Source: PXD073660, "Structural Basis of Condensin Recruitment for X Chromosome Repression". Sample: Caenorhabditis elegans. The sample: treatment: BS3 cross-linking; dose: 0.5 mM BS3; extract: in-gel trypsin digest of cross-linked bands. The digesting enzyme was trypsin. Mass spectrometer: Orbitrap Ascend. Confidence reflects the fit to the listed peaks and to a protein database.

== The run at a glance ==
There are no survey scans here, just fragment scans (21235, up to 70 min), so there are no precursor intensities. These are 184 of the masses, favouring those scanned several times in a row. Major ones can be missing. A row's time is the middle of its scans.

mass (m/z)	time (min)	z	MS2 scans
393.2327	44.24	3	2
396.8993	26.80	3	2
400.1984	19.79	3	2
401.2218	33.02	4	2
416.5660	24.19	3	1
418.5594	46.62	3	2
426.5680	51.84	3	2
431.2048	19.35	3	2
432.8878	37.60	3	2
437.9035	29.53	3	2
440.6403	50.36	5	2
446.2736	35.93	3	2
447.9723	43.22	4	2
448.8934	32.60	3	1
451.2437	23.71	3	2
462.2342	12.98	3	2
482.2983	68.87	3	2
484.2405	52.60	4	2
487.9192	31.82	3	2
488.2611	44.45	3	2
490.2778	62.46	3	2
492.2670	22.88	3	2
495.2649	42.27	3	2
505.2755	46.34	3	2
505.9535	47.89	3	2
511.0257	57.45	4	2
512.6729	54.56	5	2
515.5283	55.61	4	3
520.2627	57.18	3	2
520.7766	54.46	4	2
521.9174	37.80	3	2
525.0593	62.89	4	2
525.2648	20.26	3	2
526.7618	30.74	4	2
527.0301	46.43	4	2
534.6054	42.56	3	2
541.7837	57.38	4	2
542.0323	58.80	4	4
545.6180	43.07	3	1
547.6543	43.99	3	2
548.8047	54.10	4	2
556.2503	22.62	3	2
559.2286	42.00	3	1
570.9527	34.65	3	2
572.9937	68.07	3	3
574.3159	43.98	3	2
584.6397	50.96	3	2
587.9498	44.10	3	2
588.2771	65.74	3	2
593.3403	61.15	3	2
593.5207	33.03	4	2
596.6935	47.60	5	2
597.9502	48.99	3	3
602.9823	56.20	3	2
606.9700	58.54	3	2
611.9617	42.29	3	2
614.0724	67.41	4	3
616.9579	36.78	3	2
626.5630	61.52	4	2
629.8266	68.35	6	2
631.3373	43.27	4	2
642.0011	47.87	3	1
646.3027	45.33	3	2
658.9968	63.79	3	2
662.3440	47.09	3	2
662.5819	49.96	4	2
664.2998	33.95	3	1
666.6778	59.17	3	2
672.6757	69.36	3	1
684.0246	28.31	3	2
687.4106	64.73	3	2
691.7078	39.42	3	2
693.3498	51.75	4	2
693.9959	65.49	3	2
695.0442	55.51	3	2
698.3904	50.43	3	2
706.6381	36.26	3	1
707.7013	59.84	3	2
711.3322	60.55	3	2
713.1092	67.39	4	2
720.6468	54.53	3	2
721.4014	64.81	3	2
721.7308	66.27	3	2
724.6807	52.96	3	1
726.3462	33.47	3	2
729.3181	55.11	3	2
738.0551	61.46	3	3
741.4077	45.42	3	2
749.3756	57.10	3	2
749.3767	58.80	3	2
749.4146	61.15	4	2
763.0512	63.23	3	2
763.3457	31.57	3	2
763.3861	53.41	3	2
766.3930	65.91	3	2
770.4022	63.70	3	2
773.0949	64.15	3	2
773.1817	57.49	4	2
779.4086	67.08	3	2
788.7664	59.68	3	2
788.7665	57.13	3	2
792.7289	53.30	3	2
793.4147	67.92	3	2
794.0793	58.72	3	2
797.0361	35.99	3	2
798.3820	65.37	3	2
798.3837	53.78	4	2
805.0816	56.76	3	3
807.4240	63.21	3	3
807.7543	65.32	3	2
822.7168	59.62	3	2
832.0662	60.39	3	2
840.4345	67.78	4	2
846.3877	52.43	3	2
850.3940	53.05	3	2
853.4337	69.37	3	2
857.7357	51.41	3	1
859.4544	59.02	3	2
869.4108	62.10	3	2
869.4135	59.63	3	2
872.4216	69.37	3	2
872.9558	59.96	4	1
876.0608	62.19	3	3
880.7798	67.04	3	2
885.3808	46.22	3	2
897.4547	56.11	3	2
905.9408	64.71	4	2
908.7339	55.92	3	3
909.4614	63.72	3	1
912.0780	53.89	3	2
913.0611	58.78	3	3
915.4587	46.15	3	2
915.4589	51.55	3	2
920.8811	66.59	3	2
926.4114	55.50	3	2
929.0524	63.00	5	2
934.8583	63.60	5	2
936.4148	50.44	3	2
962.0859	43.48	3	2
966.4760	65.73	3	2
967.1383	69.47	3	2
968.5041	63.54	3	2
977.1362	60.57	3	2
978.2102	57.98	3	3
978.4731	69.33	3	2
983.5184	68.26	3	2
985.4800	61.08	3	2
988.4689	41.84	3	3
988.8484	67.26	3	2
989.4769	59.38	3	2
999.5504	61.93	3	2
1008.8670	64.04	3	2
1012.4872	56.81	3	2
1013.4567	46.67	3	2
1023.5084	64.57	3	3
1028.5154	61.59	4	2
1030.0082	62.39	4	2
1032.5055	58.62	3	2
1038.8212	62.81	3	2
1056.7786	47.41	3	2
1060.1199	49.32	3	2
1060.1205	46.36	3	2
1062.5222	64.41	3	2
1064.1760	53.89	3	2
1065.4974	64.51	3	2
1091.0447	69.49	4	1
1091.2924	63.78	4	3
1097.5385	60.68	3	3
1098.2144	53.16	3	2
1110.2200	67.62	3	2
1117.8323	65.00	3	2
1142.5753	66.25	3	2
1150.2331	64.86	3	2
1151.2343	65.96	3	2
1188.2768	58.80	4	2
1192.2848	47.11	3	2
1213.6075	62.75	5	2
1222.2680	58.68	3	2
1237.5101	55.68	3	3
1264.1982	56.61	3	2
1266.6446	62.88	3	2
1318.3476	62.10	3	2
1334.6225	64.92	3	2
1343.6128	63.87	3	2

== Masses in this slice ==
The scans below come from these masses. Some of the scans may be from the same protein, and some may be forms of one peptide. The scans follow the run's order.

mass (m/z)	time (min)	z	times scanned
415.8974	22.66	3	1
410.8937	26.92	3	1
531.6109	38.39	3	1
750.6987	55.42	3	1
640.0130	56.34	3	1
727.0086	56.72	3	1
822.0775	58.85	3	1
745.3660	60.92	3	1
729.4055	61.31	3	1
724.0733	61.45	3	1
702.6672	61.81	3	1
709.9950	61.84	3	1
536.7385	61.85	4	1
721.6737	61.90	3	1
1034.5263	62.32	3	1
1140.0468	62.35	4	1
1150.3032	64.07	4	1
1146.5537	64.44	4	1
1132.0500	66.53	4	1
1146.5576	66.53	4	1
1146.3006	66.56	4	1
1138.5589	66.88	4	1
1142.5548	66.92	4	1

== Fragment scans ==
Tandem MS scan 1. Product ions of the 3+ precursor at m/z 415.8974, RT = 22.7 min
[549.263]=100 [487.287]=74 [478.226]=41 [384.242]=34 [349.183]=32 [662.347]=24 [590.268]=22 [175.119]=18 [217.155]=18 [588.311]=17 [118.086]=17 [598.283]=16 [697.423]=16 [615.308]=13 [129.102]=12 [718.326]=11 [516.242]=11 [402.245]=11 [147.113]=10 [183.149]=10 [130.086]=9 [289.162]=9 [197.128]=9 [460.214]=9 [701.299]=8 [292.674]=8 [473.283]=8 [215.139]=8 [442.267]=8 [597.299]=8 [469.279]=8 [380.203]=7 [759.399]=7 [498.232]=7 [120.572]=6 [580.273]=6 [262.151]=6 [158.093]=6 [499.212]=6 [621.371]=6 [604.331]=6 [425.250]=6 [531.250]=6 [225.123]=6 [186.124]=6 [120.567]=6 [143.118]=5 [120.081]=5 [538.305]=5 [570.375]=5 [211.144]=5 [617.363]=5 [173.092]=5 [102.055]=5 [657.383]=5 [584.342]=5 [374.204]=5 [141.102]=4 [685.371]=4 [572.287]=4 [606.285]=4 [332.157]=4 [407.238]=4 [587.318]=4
Fragment matches: imm E at 102.055, y1-NH3 at 158.093, y1 at 175.119, internal-LP-CO at 183.149, internal-TL-H2O at 197.128, internal-LP at 211.144, internal-TL at 215.139, y2 at 262.151, b5^2 at 292.674, y3-NH3 at 332.157, y3 at 349.183, b3 at 374.204, y7^2 at 380.203, y4-H2O at 460.214, b4-H2O at 469.279, y4 at 478.226, b4 at 487.287, y5-H2O at 531.250, y5 at 549.263, b5 at 584.342, y6 at 662.347, b6 at 697.423, y7 at 759.399
Matches:
1. K[+57.0215]STLPLAESSR (confidence 55%)
2. [+57.0215]-KSTLPLAESSR (confidence 25%)
From: Condensin complex subunit dpy-26 (dpy-26, G5EGE9), if the peptide is right

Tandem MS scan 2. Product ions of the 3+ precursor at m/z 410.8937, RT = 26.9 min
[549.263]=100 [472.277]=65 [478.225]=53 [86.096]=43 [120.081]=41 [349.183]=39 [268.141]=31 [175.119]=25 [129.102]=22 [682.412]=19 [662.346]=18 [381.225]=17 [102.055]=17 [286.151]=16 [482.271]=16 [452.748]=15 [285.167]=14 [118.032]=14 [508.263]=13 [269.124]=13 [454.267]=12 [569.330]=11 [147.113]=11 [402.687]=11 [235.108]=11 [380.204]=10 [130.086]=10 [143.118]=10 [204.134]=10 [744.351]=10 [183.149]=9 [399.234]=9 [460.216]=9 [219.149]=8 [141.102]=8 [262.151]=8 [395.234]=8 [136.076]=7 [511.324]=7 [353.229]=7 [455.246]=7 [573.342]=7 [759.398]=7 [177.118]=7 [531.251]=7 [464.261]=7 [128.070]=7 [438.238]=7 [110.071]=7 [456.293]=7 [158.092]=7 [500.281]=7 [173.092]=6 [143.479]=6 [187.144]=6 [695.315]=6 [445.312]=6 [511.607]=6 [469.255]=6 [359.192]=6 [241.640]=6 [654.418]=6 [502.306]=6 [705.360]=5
Fragment matches: none made
Matches: no peptide assigned

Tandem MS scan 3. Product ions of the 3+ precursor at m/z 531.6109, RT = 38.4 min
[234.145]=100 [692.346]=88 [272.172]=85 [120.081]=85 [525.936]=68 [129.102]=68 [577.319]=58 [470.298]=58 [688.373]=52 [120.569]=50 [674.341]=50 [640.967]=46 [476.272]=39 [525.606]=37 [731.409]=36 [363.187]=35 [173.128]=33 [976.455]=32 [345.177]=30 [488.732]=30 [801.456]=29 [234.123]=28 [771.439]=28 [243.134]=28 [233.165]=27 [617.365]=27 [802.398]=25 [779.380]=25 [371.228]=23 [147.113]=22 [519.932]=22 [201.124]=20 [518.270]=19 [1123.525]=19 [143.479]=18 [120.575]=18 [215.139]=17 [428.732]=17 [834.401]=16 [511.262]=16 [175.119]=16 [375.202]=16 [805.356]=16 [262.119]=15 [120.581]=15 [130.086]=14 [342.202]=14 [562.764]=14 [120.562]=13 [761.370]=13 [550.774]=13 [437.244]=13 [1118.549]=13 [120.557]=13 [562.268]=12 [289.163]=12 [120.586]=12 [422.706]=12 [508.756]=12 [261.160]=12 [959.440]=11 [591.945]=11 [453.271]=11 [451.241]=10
Fragment matches: imm F at 120.081, y1-H2O at 129.102, y1-NH3 at 130.086, y1 at 147.113, internal-TL at 215.139, internal-FN-CO at 234.123, y2 at 234.145, internal-LE at 243.134, internal-FN at 262.119, y5^2 at 289.163, internal-LEV at 342.202, y3-H2O at 345.177, y3 at 363.187, b3 at 371.228, y8-H2O^2 at 422.706, b8^2 at 451.241, b4-NH3 at 453.271, b4 at 470.298, y4 at 476.272, y9^2 at 488.732, b9^2 at 508.756, parent-H2O^3 at 525.606, parent-NH3^3 at 525.936, y10^2 at 562.268, y5 at 577.319, b5 at 617.365, y6-H2O at 674.341, y6 at 692.346, b6 at 731.409, y7-H2O at 761.370, y7 at 779.380, y9-NH3 at 959.440, y9 at 976.455, y10 at 1123.525
Matches:
1. KLEVFNT[-18.0106]SDTLESK (confidence 70%)
2. KLEVFNTS[-18.0106]DTLESK (confidence 15%)
From: Condensin complex subunit dpy-26 (dpy-26, G5EGE9)

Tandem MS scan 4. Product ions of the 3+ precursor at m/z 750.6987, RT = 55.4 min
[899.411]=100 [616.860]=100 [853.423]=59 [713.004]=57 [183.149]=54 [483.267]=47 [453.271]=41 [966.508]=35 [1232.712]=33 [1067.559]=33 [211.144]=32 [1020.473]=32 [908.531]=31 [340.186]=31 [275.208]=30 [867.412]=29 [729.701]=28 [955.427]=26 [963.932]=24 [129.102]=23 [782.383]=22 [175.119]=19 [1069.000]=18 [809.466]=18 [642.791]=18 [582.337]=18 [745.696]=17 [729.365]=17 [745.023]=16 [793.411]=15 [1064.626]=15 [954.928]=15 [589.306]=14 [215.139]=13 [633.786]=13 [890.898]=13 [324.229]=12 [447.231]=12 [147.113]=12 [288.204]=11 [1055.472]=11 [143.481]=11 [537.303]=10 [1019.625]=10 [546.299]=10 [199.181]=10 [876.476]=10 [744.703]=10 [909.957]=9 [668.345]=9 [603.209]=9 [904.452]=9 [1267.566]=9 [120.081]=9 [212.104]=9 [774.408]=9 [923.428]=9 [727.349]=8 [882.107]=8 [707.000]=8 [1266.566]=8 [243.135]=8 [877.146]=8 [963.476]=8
Fragment matches: imm F at 120.081, y1-H2O at 129.102, y1 at 147.113, a2 at 183.149, b2 at 211.144, internal-PN at 212.104, internal-TL at 215.139, internal-IE at 243.135, y2 at 275.208, b3 at 324.229, internal-PIE at 340.186, b4 at 453.271, y4 at 537.303, y10-H2O^2 at 589.306, internal-PNEM[+15.9949]D at 603.209, y5 at 668.345, y18^3 at 713.004, parent-CH4SO^3 at 729.365, parent-CH4SO^3 iso1 at 729.701, parent-NH3^3 at 745.023, y6 at 782.383, b7 at 793.411, y7 at 853.423, y15-CH4SO^2 at 867.412, y15-NH3^2 at 890.898, y15^2 at 899.411, y16-H2O^2 at 954.928, y16-NH3^2 at 955.427, y16^2 at 963.932, y8 at 966.508, y17^2 at 1020.473, b9 at 1055.472, y9 at 1067.559, y18^2 at 1069.000, b11-H2O at 1266.566, b11-H2O iso1 at 1267.566
Matches:
1. LPIEPNEM[+15.9949]DQTLANMFDKK (confidence 99%)
From: Condensin complex subunit dpy-26 (dpy-26, G5EGE9)

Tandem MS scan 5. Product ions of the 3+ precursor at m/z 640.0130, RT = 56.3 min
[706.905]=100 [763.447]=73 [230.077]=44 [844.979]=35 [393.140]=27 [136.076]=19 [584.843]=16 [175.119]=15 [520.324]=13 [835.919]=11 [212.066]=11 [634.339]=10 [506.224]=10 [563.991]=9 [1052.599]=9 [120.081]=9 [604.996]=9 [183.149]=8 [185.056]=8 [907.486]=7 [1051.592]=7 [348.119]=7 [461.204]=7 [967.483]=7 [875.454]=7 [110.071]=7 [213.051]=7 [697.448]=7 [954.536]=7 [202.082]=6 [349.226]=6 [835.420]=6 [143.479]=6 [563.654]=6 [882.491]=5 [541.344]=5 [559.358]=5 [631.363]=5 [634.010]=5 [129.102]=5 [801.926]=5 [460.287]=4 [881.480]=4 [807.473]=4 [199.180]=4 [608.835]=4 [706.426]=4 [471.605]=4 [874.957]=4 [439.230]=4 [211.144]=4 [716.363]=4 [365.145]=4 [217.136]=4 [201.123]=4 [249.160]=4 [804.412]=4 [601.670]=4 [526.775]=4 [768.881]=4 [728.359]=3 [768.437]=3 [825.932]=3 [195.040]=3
Fragment matches: imm Y at 136.076, y1 at 175.119, a2 at 202.082, b2-H2O at 212.066, b2-NH3 at 213.051, b2 at 230.077, y6^2 at 349.226, a3 at 365.145, b3 at 393.140, b4 at 506.224, y9^2 at 520.324, y5 at 541.344, y14^3 at 563.654, y14^3 iso1 at 563.991, y10^2 at 584.843, y15^3 at 601.670, parent-H2O^3 at 634.010, parent-NH3^3 at 634.339, y6 at 697.448, y12^2 at 706.905, y13^2 at 763.447, y14^2 at 844.979
Matches:
1. DNYLMLEVKDRPVIGR (confidence 99%)
From: Condensin complex subunit dpy-26 (dpy-26, G5EGE9)

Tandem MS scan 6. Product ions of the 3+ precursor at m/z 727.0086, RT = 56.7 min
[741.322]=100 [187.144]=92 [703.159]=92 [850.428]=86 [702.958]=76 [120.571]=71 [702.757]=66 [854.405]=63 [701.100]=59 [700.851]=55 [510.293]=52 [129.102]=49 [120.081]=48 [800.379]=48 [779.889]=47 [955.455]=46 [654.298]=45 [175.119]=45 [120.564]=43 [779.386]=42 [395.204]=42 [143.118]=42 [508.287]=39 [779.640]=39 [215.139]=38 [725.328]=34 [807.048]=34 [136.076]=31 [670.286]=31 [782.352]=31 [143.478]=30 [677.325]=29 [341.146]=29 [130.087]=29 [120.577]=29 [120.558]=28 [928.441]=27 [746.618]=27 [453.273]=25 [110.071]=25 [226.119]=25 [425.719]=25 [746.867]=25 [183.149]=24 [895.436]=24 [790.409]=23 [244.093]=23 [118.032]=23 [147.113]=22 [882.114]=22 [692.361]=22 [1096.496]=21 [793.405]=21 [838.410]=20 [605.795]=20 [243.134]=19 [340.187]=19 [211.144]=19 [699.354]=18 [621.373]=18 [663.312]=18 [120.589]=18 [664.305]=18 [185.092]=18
Fragment matches: imm F at 120.081, y1-H2O at 129.102, y1-NH3 at 130.087, y1 at 147.113, a2 at 183.149, b2 at 211.144, internal-PNE at 341.146, b4 at 510.293, y5 at 670.286, y6-CH4SO at 677.325, y6 at 741.322, y7-CH4SO at 790.409, b7 at 850.428, y7 at 854.405, y8 at 955.455, b9 at 1096.496
Matches:
1. LPIE[+57.0215]PNEMDQTLANM[+15.9949]FDK (confidence 35%)
2. LPIEPNE[+57.0215]MDQTLANM[+15.9949]FDK (confidence 20%)
3. [+57.0215]-LPIEPNEMDQTLANM[+15.9949]FDK (confidence 10%)
From: Condensin complex subunit dpy-26 (dpy-26, G5EGE9), if the peptide is right

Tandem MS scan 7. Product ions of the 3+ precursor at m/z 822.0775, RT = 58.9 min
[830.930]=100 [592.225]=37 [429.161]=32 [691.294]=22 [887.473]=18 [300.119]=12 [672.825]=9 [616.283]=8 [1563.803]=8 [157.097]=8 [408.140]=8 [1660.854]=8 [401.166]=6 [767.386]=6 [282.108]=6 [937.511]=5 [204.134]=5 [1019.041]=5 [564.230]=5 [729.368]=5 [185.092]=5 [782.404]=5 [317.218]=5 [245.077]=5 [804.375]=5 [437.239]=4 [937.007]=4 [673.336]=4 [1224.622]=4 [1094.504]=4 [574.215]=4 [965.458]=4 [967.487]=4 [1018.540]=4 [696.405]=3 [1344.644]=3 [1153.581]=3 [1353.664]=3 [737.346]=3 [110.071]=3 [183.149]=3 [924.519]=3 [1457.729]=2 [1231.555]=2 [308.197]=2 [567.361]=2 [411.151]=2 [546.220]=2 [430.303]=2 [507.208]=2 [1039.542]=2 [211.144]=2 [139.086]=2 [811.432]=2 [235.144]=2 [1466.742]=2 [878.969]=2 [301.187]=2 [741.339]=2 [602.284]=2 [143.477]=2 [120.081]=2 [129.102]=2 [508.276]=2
Fragment matches: imm H at 110.071, y1-H2O at 129.102, a2 at 157.097, internal-LP-CO at 183.149, b2 at 185.092, y2 at 204.134, internal-LP at 211.144, internal-DE at 245.077, b3-H2O at 282.108, b3 at 300.119, internal-LPP at 308.197, y3 at 317.218, a4 at 401.166, internal-DEY at 408.140, b4-H2O at 411.151, b4 at 429.161, y4 at 430.303, internal-PPLE at 437.239, internal-DEYV at 507.208, internal-PPLEA at 508.276, a5 at 564.230, y5 at 567.361, b5-H2O at 574.215, b5 at 592.225, b6 at 691.294, y6 at 696.405, y14^2 at 782.404, b7 at 804.375, y7 at 811.432, y15^2 at 830.930, y16^2 at 887.473, y8 at 924.519, y17^2 at 937.007, y17^2 iso1 at 937.511, y18^2 at 1018.540, y18^2 iso1 at 1019.041, y9 at 1039.542, y10 at 1153.581, y11 at 1224.622, y12 at 1353.664, y13 at 1466.742, y14 at 1563.803, y15 at 1660.854
Matches:
1. [+26.0157]-ASDEYVLPPLEANDLDEHLIGK (confidence 90%)
From: Condensin complex subunit dpy-26 (dpy-26, G5EGE9)

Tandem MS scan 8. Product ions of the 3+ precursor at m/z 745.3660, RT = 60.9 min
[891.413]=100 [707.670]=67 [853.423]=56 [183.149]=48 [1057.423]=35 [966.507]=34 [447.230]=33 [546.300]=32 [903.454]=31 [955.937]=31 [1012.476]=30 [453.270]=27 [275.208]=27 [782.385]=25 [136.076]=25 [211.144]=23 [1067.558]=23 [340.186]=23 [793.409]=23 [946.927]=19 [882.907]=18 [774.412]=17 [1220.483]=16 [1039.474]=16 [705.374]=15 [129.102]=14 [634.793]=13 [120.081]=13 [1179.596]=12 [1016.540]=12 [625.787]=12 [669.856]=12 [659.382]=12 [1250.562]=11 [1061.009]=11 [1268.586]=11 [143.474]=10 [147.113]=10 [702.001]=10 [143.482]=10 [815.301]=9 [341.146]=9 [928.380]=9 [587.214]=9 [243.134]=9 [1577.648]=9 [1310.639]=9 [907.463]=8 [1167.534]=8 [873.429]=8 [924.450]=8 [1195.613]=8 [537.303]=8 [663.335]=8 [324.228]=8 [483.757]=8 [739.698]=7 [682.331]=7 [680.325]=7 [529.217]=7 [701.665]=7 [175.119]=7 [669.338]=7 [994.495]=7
Compared with scan 4, this peptide measures about 16.00 Da lighter. Recurring here: that scan's b7, y1, y2, y4, y6, y7, y8 and y9. Moved by the same mass, divided by the ion's charge: scan 4's b9 to 1039.474, y15^2 to 891.413, y16^2 to 955.937, y17^2 to 1012.476, y18^2 to 1061.009.
Fragment matches: imm F at 120.081, y1-H2O at 129.102, y1 at 147.113, a2 at 183.149, b2 at 211.144, internal-IE at 243.134, y2 at 275.208, b3 at 324.228, internal-PIE at 340.186, internal-EPN at 341.146, b4 at 453.270, y8^2 at 483.757, y4 at 537.303, internal-PNEMD at 587.214, internal-PIEPNE at 680.325, y18^3 at 707.670, y6 at 782.385, b7 at 793.409, y7 at 853.423, y15-NH3^2 at 882.907, y15^2 at 891.413, b8 at 924.450, y16-H2O^2 at 946.927, y16^2 at 955.937, y8 at 966.507, y17^2 at 1012.476, b9 at 1039.474, y18^2 at 1061.009, y9 at 1067.558, b10 at 1167.534, y10 at 1195.613, b11-H2O at 1250.562, b11 at 1268.586, y11 at 1310.639
Matches:
1. LPIEPNEMDQTLANMFDKK (confidence 99%)
From: Condensin complex subunit dpy-26 (dpy-26, G5EGE9)

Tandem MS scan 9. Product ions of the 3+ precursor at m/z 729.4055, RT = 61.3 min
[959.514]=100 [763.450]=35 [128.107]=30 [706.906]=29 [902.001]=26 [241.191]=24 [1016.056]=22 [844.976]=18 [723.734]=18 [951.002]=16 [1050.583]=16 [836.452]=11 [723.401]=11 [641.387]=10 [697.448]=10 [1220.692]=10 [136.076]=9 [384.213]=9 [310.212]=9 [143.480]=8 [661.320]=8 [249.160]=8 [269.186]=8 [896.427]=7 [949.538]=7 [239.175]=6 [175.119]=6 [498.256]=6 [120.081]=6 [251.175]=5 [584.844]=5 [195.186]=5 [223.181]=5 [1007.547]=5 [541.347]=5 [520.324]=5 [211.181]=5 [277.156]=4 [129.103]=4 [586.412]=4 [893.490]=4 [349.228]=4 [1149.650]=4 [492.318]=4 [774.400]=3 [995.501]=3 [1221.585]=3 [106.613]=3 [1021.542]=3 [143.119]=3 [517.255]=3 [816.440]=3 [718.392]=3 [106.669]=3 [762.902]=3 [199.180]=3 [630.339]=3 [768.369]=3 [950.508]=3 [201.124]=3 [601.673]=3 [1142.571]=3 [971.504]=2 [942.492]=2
Compared with scan 5, this peptide measures about 268.18 Da heavier. Shared peaks include that scan's y6, y6^2, y9^2, y10^2, y12^2, y13^2, y14^2 and y15^3. Moved by the same mass: that scan's b2 to 498.256 (b4 here), b3 to 661.320 (b5 here), b4 to 774.400 (b6 here).
Fragment matches: a1 at 128.107, imm Y at 136.076, y1 at 175.119, a2 at 241.191, internal-YL-CO at 249.160, b2-H2O at 251.175, b2 at 269.186, internal-YL at 277.156, internal-PVI at 310.212, y6^2 at 349.228, b3 at 384.213, b4 at 498.256, y9^2 at 520.324, y5 at 541.347, y10^2 at 584.844, y15^3 at 601.673, y11^2 at 641.387, b5 at 661.320, y6 at 697.448, y12^2 at 706.906, parent-H2O^3 at 723.401, parent-NH3^3 at 723.734, y13^2 at 763.450, b6 at 774.400, y14^2 at 844.976, y15-NH3^2 at 893.490, y15^2 at 902.001, y16-H2O^2 at 950.508, y16-NH3^2 at 951.002, y16^2 at 959.514, y17-NH3^2 at 1007.547, y17^2 at 1016.056
Matches:
1. [+42.0106]-ILDNYLMLEVKDRPVIGR (confidence 85%)
From: Condensin complex subunit dpy-26 (dpy-26, G5EGE9)

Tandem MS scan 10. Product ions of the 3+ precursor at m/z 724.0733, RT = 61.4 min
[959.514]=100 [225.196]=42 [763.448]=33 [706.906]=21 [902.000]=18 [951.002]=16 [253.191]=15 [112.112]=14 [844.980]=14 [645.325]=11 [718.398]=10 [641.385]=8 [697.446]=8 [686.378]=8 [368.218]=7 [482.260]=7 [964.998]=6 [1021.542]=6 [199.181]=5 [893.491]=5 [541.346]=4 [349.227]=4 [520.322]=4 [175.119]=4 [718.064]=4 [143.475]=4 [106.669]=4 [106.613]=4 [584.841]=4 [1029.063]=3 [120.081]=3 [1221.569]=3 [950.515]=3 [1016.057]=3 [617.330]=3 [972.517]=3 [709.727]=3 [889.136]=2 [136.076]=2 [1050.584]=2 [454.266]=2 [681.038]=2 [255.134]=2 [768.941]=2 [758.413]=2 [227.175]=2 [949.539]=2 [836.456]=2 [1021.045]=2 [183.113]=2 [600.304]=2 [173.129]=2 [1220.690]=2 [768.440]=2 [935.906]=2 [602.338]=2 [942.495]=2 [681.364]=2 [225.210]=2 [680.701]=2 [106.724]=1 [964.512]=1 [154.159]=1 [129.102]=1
Relative to scan 9, the neutral mass is about 16.00 Da lighter. Shared peaks include scan 9's y10^2, y11^2, y12^2, y13^2, y14^2, y15^2, y16^2 and y17^2. Shifted by that mass: scan 9's b2 to 253.191, b3 to 368.218, b4 to 482.260, b5 to 645.325, b6 to 758.413.
Fragment matches: a1 at 112.112, imm Y at 136.076, y1 at 175.119, a2 at 225.196, b2 at 253.191, y6^2 at 349.227, b3 at 368.218, a4 at 454.266, b4 at 482.260, y9^2 at 520.322, y5 at 541.346, y10^2 at 584.841, a5 at 617.330, y11^2 at 641.385, b5 at 645.325, y6 at 697.446, y12^2 at 706.906, parent-H2O^3 at 718.064, parent-NH3^3 at 718.398, b6 at 758.413, y13^2 at 763.448, y14^2 at 844.980, y15-NH3^2 at 893.491, y15^2 at 902.000, y16-H2O^2 at 950.515, y16-NH3^2 at 951.002, y16^2 at 959.514, y17^2 at 1016.057
Matches:
1. [+26.0157]-ILDNYLMLEVKDRPVIGR (confidence 80%)
From: Condensin complex subunit dpy-26 (dpy-26, G5EGE9), if the peptide is right

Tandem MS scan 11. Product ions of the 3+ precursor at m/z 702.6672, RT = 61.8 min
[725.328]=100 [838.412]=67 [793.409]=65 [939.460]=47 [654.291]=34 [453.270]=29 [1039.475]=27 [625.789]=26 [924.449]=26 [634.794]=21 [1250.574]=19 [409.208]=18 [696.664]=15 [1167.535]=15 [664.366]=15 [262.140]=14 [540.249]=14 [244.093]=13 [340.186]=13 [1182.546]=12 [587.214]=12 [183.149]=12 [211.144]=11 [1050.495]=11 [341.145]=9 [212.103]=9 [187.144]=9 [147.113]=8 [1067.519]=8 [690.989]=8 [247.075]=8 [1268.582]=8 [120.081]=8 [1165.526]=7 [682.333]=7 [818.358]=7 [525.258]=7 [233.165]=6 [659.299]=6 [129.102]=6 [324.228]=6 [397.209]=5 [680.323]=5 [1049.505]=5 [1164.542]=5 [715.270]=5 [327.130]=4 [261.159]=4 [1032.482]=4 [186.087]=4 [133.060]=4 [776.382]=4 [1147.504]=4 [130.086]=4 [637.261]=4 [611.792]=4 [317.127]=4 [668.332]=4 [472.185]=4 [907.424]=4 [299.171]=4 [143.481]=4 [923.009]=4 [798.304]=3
Relative to scan 8, the neutral mass is about 128.10 Da lighter. The peaks in common include that scan's b3, b4, b7, b8, b9, b10, b11 and y1. Moved by the same mass: that scan's y4 to 409.208 (y3 here), y6 to 654.291 (y5 here), y7 to 725.328 (y6 here), y8 to 838.412 (y7 here), y9 to 939.460 (y8 here).
Fragment matches: imm F at 120.081, y1-H2O at 129.102, y1-NH3 at 130.086, y1 at 147.113, a2 at 183.149, internal-AN at 186.087, b2 at 211.144, internal-PN at 212.103, internal-NE at 244.093, internal-MD at 247.075, y2 at 262.140, internal-LAN at 299.171, internal-ANM at 317.127, b3 at 324.228, internal-PIE at 340.186, internal-EPN at 341.145, y3 at 409.208, b4 at 453.270, internal-PNEM at 472.185, y9-H2O^2 at 525.258, y4 at 540.249, internal-PNEMD at 587.214, y5-NH3 at 637.261, y5 at 654.291, b6 at 664.366, internal-PIEPNE at 680.323, parent-H2O^3 at 696.664, internal-PNEMDQ at 715.270, y6 at 725.328, b7-NH3 at 776.382, b7 at 793.409, y14-H2O^2 at 818.358, y7 at 838.412, b8-NH3 at 907.424, b8 at 924.449, y8 at 939.460, b9 at 1039.475, y9-H2O at 1049.505, y9-NH3 at 1050.495, y9 at 1067.519, y10-H2O at 1164.542, y10-NH3 at 1165.526, b10 at 1167.535, y10 at 1182.546, b11-H2O at 1250.574, b11 at 1268.582
Matches:
1. LPIEPNEMDQTLANMFDK (confidence 95%)
From: Condensin complex subunit dpy-26 (dpy-26, G5EGE9)

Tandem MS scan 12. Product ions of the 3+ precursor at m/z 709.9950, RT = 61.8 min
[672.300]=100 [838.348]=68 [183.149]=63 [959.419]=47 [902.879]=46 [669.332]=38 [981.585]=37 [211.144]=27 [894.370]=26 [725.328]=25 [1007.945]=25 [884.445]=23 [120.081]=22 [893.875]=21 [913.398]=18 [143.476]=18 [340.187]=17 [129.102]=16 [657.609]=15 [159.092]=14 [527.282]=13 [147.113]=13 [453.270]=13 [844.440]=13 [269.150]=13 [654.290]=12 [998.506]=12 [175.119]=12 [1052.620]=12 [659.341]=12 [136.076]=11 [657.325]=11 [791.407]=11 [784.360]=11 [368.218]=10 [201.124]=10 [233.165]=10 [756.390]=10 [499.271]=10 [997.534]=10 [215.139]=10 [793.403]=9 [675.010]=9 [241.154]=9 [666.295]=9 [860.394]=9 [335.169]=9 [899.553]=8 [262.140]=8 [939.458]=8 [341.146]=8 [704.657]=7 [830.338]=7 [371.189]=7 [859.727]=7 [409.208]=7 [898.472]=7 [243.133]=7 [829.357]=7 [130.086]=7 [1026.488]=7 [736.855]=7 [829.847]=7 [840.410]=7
Against scan 11, this peptide measures about 21.98 Da heavier. Recurring here: scan 11's b4, b7, y1, y2, y3, y5, y6 and y8.
Fragment matches: imm F at 120.081, y1-H2O at 129.102, y1-NH3 at 130.086, y1 at 147.113, a2 at 183.149, b2 at 211.144, internal-TL at 215.139, internal-IE at 243.133, y2 at 262.140, internal-PIE at 340.187, internal-EPN at 341.146, y3 at 409.208, b4 at 453.270, y5 at 654.290, y17^3 at 672.300, y6 at 725.328, b7 at 793.403, y14-H2O^2 at 829.357, y14-NH3^2 at 829.847, y14^2 at 838.348, y15-H2O^2 at 893.875, y15-NH3^2 at 894.370, y15^2 at 902.879, y8 at 939.458, y16^2 at 959.419, y17^2 at 1007.945
Matches:
1. LPIEPNEMDQTLANMFDK + a sodium ion in place of a proton (+21.982 Da) (site open) (confidence 90%)
From: Condensin complex subunit dpy-26 (dpy-26, G5EGE9)

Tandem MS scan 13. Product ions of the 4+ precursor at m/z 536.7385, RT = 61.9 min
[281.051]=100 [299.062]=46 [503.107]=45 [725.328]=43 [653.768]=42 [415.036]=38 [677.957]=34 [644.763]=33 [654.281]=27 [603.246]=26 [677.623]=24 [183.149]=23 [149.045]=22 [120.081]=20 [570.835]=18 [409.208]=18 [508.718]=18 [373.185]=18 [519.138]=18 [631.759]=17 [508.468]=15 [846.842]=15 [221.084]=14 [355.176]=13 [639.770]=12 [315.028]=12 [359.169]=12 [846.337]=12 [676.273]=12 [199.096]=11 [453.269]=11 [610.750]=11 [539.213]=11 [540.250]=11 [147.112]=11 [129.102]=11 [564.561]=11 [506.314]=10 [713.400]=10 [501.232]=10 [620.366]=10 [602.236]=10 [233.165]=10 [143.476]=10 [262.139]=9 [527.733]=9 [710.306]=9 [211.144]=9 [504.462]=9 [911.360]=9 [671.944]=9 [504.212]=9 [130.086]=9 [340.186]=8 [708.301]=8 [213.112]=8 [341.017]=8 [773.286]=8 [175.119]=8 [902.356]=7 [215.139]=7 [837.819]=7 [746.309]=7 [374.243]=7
Against scan 11, the neutral mass is about 37.95 Da heavier. Shared peaks include that scan's b2, b4, y1, y2, y3, y4 and y6.
Fragment matches: imm F at 120.081, y1-H2O at 129.102, y1-NH3 at 130.086, y1 at 147.112, a2 at 183.149, b2 at 211.144, y2 at 262.139, internal-PIE at 340.186, y3 at 409.208, b4 at 453.269, y17^4 at 508.468, y17^4 iso1 at 508.718, y4 at 540.250, y10-NH3^2 at 602.236, y10^2 at 610.750, y11^2 at 676.273, y6-NH3 at 708.301, y6 at 725.328, y14-NH3^2 at 837.819, y14^2 at 846.337, y14^2 iso1 at 846.842
Matches:
1. LPIEPNEMDQTLANMFDK plus a calcium ion in place of two protons (+37.947 Da), site not determined (confidence 90%)
From: Condensin complex subunit dpy-26 (dpy-26, G5EGE9)

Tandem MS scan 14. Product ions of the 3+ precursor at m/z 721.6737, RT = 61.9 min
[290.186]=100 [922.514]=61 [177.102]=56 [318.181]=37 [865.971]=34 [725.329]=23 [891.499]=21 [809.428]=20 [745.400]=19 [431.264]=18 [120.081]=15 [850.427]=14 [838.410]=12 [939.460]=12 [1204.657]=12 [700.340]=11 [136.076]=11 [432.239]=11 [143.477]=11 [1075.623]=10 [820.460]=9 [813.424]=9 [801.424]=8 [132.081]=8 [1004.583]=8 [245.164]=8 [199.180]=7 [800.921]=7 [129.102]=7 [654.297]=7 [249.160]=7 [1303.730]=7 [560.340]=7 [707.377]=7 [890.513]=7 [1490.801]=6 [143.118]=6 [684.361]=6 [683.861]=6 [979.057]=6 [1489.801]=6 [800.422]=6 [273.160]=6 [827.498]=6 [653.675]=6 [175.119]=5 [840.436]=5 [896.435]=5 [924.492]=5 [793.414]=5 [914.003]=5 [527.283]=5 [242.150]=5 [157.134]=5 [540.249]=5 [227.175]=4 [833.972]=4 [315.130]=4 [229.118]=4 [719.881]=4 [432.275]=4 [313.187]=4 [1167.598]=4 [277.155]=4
Fragment matches: imm F at 120.081, y1-H2O at 129.102, a1 at 143.118, y4 at 540.249, y5 at 654.297, y6 at 725.329, y7 at 838.410, b7 at 850.427, y8 at 939.460
Matches:
1. [+57.0215]-LPIEPNEMDQTLANMFDK (confidence 30%)
From: Condensin complex subunit dpy-26 (dpy-26, G5EGE9), if the peptide is right

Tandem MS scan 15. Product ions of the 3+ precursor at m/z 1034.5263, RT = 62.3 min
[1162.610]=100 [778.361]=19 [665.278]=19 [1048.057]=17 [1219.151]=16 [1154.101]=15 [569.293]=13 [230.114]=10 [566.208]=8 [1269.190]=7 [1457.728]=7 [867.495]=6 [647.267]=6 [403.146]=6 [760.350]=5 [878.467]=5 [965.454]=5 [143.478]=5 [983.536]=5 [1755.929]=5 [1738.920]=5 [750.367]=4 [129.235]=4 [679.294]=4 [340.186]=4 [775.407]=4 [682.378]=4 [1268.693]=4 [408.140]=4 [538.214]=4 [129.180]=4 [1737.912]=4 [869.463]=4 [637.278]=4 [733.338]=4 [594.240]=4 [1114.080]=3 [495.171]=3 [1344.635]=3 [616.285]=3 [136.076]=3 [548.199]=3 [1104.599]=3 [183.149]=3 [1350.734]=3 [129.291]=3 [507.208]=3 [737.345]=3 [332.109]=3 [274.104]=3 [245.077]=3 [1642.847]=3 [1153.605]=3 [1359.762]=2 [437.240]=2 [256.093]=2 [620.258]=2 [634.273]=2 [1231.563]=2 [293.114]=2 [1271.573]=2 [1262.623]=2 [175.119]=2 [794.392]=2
Fragment matches: imm Y at 136.076, y2 at 230.114, internal-DE at 245.077, b3-H2O at 256.093, b3 at 274.104, internal-EY at 293.114, internal-SDE at 332.109, internal-PLE at 340.186, b4 at 403.146, internal-DEY at 408.140, internal-PPLE at 437.240, internal-SDEY at 495.171, internal-DEYV at 507.208, a5 at 538.214, b5-H2O at 548.199, b5 at 566.208, y5 at 569.293, a6 at 637.278, b6-H2O at 647.267, b6 at 665.278, y6 at 682.378, a7 at 750.367, b7-H2O at 760.350, b7 at 778.361, y8 at 867.495, y20^2 at 1114.080, y21-H2O^2 at 1153.605, y21-NH3^2 at 1154.101, y21^2 at 1162.610, y22^2 at 1219.151, y23^2 at 1268.693, y23^2 iso1 at 1269.190, y12 at 1359.762
Matches:
1. ASDEYVLPPLEANDLDEHLIGKLPIEPN (confidence 90%)
From: Condensin complex subunit dpy-26 (dpy-26, G5EGE9)

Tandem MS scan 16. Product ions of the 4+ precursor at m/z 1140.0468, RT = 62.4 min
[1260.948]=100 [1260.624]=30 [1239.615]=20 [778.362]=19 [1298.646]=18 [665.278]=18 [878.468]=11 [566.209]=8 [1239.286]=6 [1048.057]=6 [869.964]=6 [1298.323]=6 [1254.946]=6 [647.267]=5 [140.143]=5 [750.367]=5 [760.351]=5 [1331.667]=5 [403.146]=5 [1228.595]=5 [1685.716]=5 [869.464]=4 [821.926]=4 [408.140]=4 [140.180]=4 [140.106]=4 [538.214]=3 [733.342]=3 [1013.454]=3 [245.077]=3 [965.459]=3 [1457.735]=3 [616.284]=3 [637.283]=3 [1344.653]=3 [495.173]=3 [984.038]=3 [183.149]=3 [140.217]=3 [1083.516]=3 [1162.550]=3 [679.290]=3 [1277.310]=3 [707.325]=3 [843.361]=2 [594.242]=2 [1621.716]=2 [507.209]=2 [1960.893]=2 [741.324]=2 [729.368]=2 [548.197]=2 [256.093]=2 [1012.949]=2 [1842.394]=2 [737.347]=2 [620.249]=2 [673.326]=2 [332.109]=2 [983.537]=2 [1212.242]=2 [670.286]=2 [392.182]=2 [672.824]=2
Relative to scan 15, the neutral mass is about 1455.60 Da heavier. Recurring here: scan 15's b4, b5, b6 and b7. Moved by the same mass: that scan's y2 to 1685.716 (y14 here).
Fragment matches: b3-H2O at 256.093, internal-SDE at 332.109, y3-NH3 at 392.182, b4 at 403.146, internal-DEY at 408.140, internal-SDEY at 495.173, internal-DEYV at 507.209, a5 at 538.214, b5-H2O at 548.197, b5 at 566.209, a6 at 637.283, b6-H2O at 647.267, b6 at 665.278, y5 at 670.286, y6 at 741.324, a7 at 750.367, b7-H2O at 760.351, b7 at 778.362, y14^2 at 843.361, y17^2 at 1012.949, y17^2 iso1 at 1013.454, y9 at 1083.516, y14-CH4SO at 1621.716, y14 at 1685.716, y17-CH4SO at 1960.893
Matches:
1. ASDEYVLPPLEANDLDEHLIGKLPIEPNEM[+15.9949]DQTLANM[+15.9949]FDK (confidence 60%)
From: Condensin complex subunit dpy-26 (dpy-26, G5EGE9), if the peptide is right

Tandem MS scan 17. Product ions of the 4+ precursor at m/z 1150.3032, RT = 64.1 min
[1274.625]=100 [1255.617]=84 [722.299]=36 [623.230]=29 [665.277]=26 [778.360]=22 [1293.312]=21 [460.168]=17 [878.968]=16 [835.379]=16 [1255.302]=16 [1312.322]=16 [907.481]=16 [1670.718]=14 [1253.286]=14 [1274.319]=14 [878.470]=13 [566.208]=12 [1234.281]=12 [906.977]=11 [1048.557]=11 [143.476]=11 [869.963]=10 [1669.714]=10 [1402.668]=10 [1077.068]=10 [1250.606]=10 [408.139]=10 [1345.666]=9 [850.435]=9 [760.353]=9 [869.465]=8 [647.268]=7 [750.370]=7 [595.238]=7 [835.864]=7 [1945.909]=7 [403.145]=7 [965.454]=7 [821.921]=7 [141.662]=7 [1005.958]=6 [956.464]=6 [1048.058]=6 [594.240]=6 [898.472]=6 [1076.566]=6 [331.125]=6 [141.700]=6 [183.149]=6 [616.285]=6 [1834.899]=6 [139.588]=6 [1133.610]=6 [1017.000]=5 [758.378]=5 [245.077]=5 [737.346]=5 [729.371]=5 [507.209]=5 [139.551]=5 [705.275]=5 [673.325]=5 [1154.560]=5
Fragment matches: b3 at 331.125, b4 at 460.168, a5 at 595.238, b5 at 623.230, b6 at 722.299, b7 at 835.379, y14 at 1669.714, y14 iso1 at 1670.718
Matches:
1. [+57.0215]-ASDEYVLPPLEANDLDEHLIGKLPIEPNEMDQTLANM[+15.9949]FDK (confidence 15%)
2. [+57.0215]-ASDEYVLPPLEANDLDEHLIGKLPIEPNEM[+15.9949]DQTLANMFDK (confidence 15%)
From: Condensin complex subunit dpy-26 (dpy-26, G5EGE9), if the peptide is right

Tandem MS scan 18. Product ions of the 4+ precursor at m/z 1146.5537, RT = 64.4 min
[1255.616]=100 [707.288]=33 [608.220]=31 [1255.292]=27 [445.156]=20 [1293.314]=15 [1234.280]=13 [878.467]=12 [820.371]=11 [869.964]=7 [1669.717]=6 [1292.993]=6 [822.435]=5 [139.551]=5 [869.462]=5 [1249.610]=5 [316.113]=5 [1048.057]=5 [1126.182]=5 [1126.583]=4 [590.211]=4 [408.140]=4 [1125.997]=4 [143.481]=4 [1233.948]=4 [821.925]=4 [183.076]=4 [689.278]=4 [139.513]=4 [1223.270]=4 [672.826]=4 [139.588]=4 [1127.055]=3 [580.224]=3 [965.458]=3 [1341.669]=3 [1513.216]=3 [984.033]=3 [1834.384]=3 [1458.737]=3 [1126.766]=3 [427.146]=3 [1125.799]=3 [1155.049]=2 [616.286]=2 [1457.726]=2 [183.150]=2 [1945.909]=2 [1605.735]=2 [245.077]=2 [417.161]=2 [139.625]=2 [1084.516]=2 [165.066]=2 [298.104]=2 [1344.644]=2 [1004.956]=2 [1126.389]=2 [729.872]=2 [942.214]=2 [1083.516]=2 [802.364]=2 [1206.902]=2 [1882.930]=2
Fragment matches: b2-H2O at 183.076, b3-H2O at 298.104, b3 at 316.113, internal-DEY at 408.140, a4 at 417.161, b4-H2O at 427.146, b4 at 445.156, a5 at 580.224, b5-H2O at 590.211, b5 at 608.220, b6-H2O at 689.278, b6 at 707.288, b7-H2O at 802.364, b7 at 820.371, y17^2 at 1004.956, y9 at 1083.516, y9 iso1 at 1084.516, y33^3 at 1255.292, y33^3 iso1 at 1255.616, b26^2 at 1457.726, y14 at 1669.717
Matches:
1. [+42.0106]-ASDEYVLPPLEANDLDEHLIGKLPIEPNEMDQTLANM[+15.9949]FDK (confidence 35%)
From: Condensin complex subunit dpy-26 (dpy-26, G5EGE9), if the peptide is right

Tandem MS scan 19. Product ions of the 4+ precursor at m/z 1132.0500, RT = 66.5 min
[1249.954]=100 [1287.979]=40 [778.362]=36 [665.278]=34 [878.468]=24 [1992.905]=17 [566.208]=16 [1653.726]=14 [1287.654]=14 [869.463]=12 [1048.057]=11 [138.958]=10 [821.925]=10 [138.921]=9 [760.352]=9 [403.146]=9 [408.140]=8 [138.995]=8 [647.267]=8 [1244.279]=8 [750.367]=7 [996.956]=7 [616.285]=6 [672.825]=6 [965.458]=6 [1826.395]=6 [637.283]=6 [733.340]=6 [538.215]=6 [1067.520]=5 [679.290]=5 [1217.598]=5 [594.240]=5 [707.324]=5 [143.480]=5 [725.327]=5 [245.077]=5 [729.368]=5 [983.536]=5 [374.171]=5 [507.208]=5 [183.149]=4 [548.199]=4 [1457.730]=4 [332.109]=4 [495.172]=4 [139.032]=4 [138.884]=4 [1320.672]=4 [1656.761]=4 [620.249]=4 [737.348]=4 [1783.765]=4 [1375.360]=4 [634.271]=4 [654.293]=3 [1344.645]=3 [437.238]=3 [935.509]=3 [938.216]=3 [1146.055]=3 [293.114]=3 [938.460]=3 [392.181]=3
Relative to scan 15, this peptide measures about 1423.61 Da heavier. The peaks in common include scan 15's b4, b5, b6 and b7. Moved by the same mass: that scan's y2 to 1653.726 (y14 here), y5 to 1992.905 (y17 here).
Fragment matches: internal-DE at 245.077, internal-EY at 293.114, internal-SDE at 332.109, y3-NH3 at 392.181, b4 at 403.146, internal-DEY at 408.140, internal-PPLE at 437.238, internal-SDEY at 495.172, internal-DEYV at 507.208, a5 at 538.215, b5-H2O at 548.199, b5 at 566.208, a6 at 637.283, b6-H2O at 647.267, y5 at 654.293, b6 at 665.278, y6-H2O at 707.324, y6 at 725.327, a7 at 750.367, b7-H2O at 760.352, b7 at 778.362, y17^2 at 996.956, y9 at 1067.520, y20^2 at 1146.055, y32^3 at 1217.598, y33^3 at 1249.954, y35^3 at 1320.672, y14 at 1653.726, y17 at 1992.905
Matches:
1. ASDEYVLPPLEANDLDEHLIGKLPIEPNEMDQTLANMFDK (confidence 90%)
From: Condensin complex subunit dpy-26 (dpy-26, G5EGE9)

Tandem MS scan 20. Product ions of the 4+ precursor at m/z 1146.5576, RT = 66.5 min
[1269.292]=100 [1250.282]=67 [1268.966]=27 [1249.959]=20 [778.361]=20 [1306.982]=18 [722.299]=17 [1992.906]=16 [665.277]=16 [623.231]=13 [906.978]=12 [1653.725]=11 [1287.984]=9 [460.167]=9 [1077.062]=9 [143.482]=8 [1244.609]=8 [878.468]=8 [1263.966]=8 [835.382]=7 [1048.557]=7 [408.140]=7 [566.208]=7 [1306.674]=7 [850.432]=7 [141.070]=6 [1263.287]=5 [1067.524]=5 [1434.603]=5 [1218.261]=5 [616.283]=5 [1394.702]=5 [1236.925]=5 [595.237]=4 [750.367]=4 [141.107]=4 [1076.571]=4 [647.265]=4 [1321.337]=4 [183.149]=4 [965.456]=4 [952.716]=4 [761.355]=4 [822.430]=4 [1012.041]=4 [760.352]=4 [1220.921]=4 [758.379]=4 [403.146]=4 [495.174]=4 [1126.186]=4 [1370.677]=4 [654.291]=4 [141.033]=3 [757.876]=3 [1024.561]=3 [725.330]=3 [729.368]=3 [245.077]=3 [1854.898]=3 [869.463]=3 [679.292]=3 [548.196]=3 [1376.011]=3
Fragment matches: b4 at 403.146, internal-DEY at 408.140, internal-SDEY at 495.174, b5-H2O at 548.196, b5 at 566.208, b6-H2O at 647.265, y5 at 654.291, b6 at 665.277, y6 at 725.330, a7 at 750.367, b7-H2O at 760.352, b7 at 778.361, y9 at 1067.524, y32^3 at 1236.925, y33^3 at 1269.292, y34^3 at 1306.982, y14 at 1653.725, y32^2 at 1854.898, y17 at 1992.906
Matches:
1. ASDEYVLPPLEANDLDEHLIGK[+58.0055]LPIEPNEMDQTLANMFDK (confidence 30%)
From: Condensin complex subunit dpy-26 (dpy-26, G5EGE9), if the peptide is right

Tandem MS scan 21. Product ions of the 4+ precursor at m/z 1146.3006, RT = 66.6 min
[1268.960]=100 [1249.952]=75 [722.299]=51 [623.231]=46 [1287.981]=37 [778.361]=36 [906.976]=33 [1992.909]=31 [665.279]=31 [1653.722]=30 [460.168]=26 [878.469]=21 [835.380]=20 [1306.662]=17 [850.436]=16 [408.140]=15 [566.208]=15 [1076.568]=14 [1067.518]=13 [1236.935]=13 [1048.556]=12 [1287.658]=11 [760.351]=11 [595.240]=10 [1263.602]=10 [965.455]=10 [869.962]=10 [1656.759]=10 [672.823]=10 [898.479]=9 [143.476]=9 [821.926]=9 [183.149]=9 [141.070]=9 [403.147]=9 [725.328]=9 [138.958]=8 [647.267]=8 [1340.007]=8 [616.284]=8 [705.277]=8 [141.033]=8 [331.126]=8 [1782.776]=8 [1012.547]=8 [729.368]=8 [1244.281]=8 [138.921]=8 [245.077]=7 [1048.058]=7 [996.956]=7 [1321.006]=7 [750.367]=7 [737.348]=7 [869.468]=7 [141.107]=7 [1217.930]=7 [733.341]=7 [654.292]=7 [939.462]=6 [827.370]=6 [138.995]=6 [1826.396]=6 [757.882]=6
Fragment matches: none made
Matches: no confident match

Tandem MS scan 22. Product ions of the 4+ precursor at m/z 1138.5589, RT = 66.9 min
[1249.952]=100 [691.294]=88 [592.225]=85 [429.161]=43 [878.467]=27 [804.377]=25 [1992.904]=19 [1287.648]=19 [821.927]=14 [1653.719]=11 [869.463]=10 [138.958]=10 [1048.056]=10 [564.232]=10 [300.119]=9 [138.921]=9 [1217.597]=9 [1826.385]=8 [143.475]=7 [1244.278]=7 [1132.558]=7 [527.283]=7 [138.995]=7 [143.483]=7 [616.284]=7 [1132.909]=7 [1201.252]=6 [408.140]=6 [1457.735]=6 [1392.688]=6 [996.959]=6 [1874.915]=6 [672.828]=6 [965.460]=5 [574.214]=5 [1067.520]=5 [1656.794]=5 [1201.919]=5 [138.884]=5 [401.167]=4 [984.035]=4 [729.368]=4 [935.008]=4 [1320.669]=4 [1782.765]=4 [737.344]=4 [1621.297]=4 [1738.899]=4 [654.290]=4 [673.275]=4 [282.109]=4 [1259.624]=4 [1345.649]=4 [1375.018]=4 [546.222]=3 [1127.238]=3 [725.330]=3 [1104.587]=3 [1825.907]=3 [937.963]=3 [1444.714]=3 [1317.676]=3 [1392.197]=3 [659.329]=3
Fragment matches: b3-H2O at 282.109, b3 at 300.119, a4 at 401.167, internal-DEY at 408.140, b4 at 429.161, a5 at 564.232, b5-H2O at 574.214, b5 at 592.225, y5 at 654.290, b6-H2O at 673.275, b6 at 691.294, y6 at 725.330, b7 at 804.377, y17^2 at 996.959, y9 at 1067.520, y32^3 at 1217.597, y33^3 at 1249.952, y34^3 at 1287.648, y35^3 at 1320.669, y36^3 at 1375.018, y24^2 at 1392.197, y24^2 iso1 at 1392.688, y14 at 1653.719, y15 at 1782.765, y32^2 at 1825.907, y17 at 1992.904
Matches:
1. [+26.0157]-ASDEYVLPPLEANDLDEHLIGKLPIEPNEMDQTLANMFDK (confidence 40%)
From: Condensin complex subunit dpy-26 (dpy-26, G5EGE9), if the peptide is right

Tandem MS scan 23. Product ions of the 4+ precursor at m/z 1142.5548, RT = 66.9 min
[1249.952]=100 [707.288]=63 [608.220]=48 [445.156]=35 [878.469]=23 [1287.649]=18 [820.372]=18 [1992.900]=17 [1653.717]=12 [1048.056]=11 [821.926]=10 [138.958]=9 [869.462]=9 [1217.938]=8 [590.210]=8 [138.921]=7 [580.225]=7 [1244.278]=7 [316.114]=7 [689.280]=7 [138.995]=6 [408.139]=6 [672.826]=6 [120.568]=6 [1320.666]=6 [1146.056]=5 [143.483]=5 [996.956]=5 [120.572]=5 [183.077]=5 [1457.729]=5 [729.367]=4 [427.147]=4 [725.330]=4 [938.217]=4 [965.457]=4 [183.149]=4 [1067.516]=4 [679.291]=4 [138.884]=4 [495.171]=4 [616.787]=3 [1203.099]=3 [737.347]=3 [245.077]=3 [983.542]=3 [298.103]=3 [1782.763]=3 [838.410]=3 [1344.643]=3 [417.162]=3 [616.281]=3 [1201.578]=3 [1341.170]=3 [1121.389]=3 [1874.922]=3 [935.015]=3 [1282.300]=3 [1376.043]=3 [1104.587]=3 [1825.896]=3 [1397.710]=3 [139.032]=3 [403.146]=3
Fragment matches: b2-H2O at 183.077, internal-DE at 245.077, b3-H2O at 298.103, b3 at 316.114, internal-DEY at 408.139, a4 at 417.162, b4-H2O at 427.147, b4 at 445.156, internal-SDEY at 495.171, a5 at 580.225, b5-H2O at 590.210, b5 at 608.220, a6 at 679.291, b6-H2O at 689.280, b6 at 707.288, y6 at 725.330, b7 at 820.372, y7 at 838.410, y17^2 at 996.956, y9 at 1067.516, y20^2 at 1146.056, y33^3 at 1249.952, y34^3 at 1287.649, y35^3 at 1320.666, b26^2 at 1457.729, y14 at 1653.717, y15 at 1782.763, y32^2 at 1825.896, y17 at 1992.900
Matches:
1. [+42.0106]-ASDEYVLPPLEANDLDEHLIGKLPIEPNEMDQTLANMFDK (confidence 40%)
From: Condensin complex subunit dpy-26 (dpy-26, G5EGE9), if the peptide is right

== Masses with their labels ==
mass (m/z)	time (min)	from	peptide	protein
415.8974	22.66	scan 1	K[+57.0215]STLPLAESSR (uncertain)	dpy-26, if the peptide is right
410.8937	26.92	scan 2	not assigned	-
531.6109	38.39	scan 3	KLEVFNT[-18.0106]SDTLESK (site uncertain)	dpy-26
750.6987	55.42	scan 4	LPIEPNEM[+15.9949]DQTLANMFDKK	dpy-26
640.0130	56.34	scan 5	DNYLMLEVKDRPVIGR	dpy-26
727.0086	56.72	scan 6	LPIE[+57.0215]PNEMDQTLANM[+15.9949]FDK (only a guess)	dpy-26, if the peptide is right
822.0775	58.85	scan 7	[+26.0157]-ASDEYVLPPLEANDLDEHLIGK	dpy-26
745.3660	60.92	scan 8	LPIEPNEMDQTLANMFDKK	dpy-26
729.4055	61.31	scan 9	[+42.0106]-ILDNYLMLEVKDRPVIGR	dpy-26
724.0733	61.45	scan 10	[+26.0157]-ILDNYLMLEVKDRPVIGR (uncertain)	dpy-26, if the peptide is right
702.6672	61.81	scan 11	LPIEPNEMDQTLANMFDK	dpy-26
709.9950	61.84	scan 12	LPIEPNEMDQTLANMFDK and a sodium ion in place of a proton (+21.982 Da), position not fixed by the fragments	dpy-26
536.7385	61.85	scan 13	LPIEPNEMDQTLANMFDK with a calcium ion in place of two protons (+37.947 Da) (unlocalised)	dpy-26
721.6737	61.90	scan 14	[+57.0215]-LPIEPNEMDQTLANMFDK (only a guess)	dpy-26, if the peptide is right
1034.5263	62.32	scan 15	ASDEYVLPPLEANDLDEHLIGKLPIEPN	dpy-26
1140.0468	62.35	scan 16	ASDEYVLPPLEANDLDEHLIGKLPIEPNEM[+15.9949]DQTLANM[+15.9949]FDK (uncertain)	dpy-26, if the peptide is right
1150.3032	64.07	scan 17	[+57.0215]-ASDEYVLPPLEANDLDEHLIGKLPIEPNEMDQTLANM[+15.9949]FDK (only a guess)	dpy-26, if the peptide is right
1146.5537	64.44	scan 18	[+42.0106]-ASDEYVLPPLEANDLDEHLIGKLPIEPNEMDQTLANM[+15.9949]FDK (only a guess)	dpy-26, if the peptide is right
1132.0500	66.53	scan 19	ASDEYVLPPLEANDLDEHLIGKLPIEPNEMDQTLANMFDK	dpy-26
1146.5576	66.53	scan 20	ASDEYVLPPLEANDLDEHLIGK[+58.0055]LPIEPNEMDQTLANMFDK (only a guess)	dpy-26, if the peptide is right
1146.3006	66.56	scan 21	not assigned	-
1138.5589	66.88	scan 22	[+26.0157]-ASDEYVLPPLEANDLDEHLIGKLPIEPNEMDQTLANMFDK (only a guess)	dpy-26, if the peptide is right
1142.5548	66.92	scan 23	[+42.0106]-ASDEYVLPPLEANDLDEHLIGKLPIEPNEMDQTLANMFDK (only a guess)	dpy-26, if the peptide is right

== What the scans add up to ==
- Scans 3, 4, 5, 7, 8, 9, 11, 12, 13, 15 and 19: 8 peptides of Condensin complex subunit dpy-26 (dpy-26, G5EGE9). These scans cover residues 341-358 and 444-497 of its 1263 residues. Scans 1, 6, 10, 14, 16, 17, 18, 20, 22 and 23 may belong here too.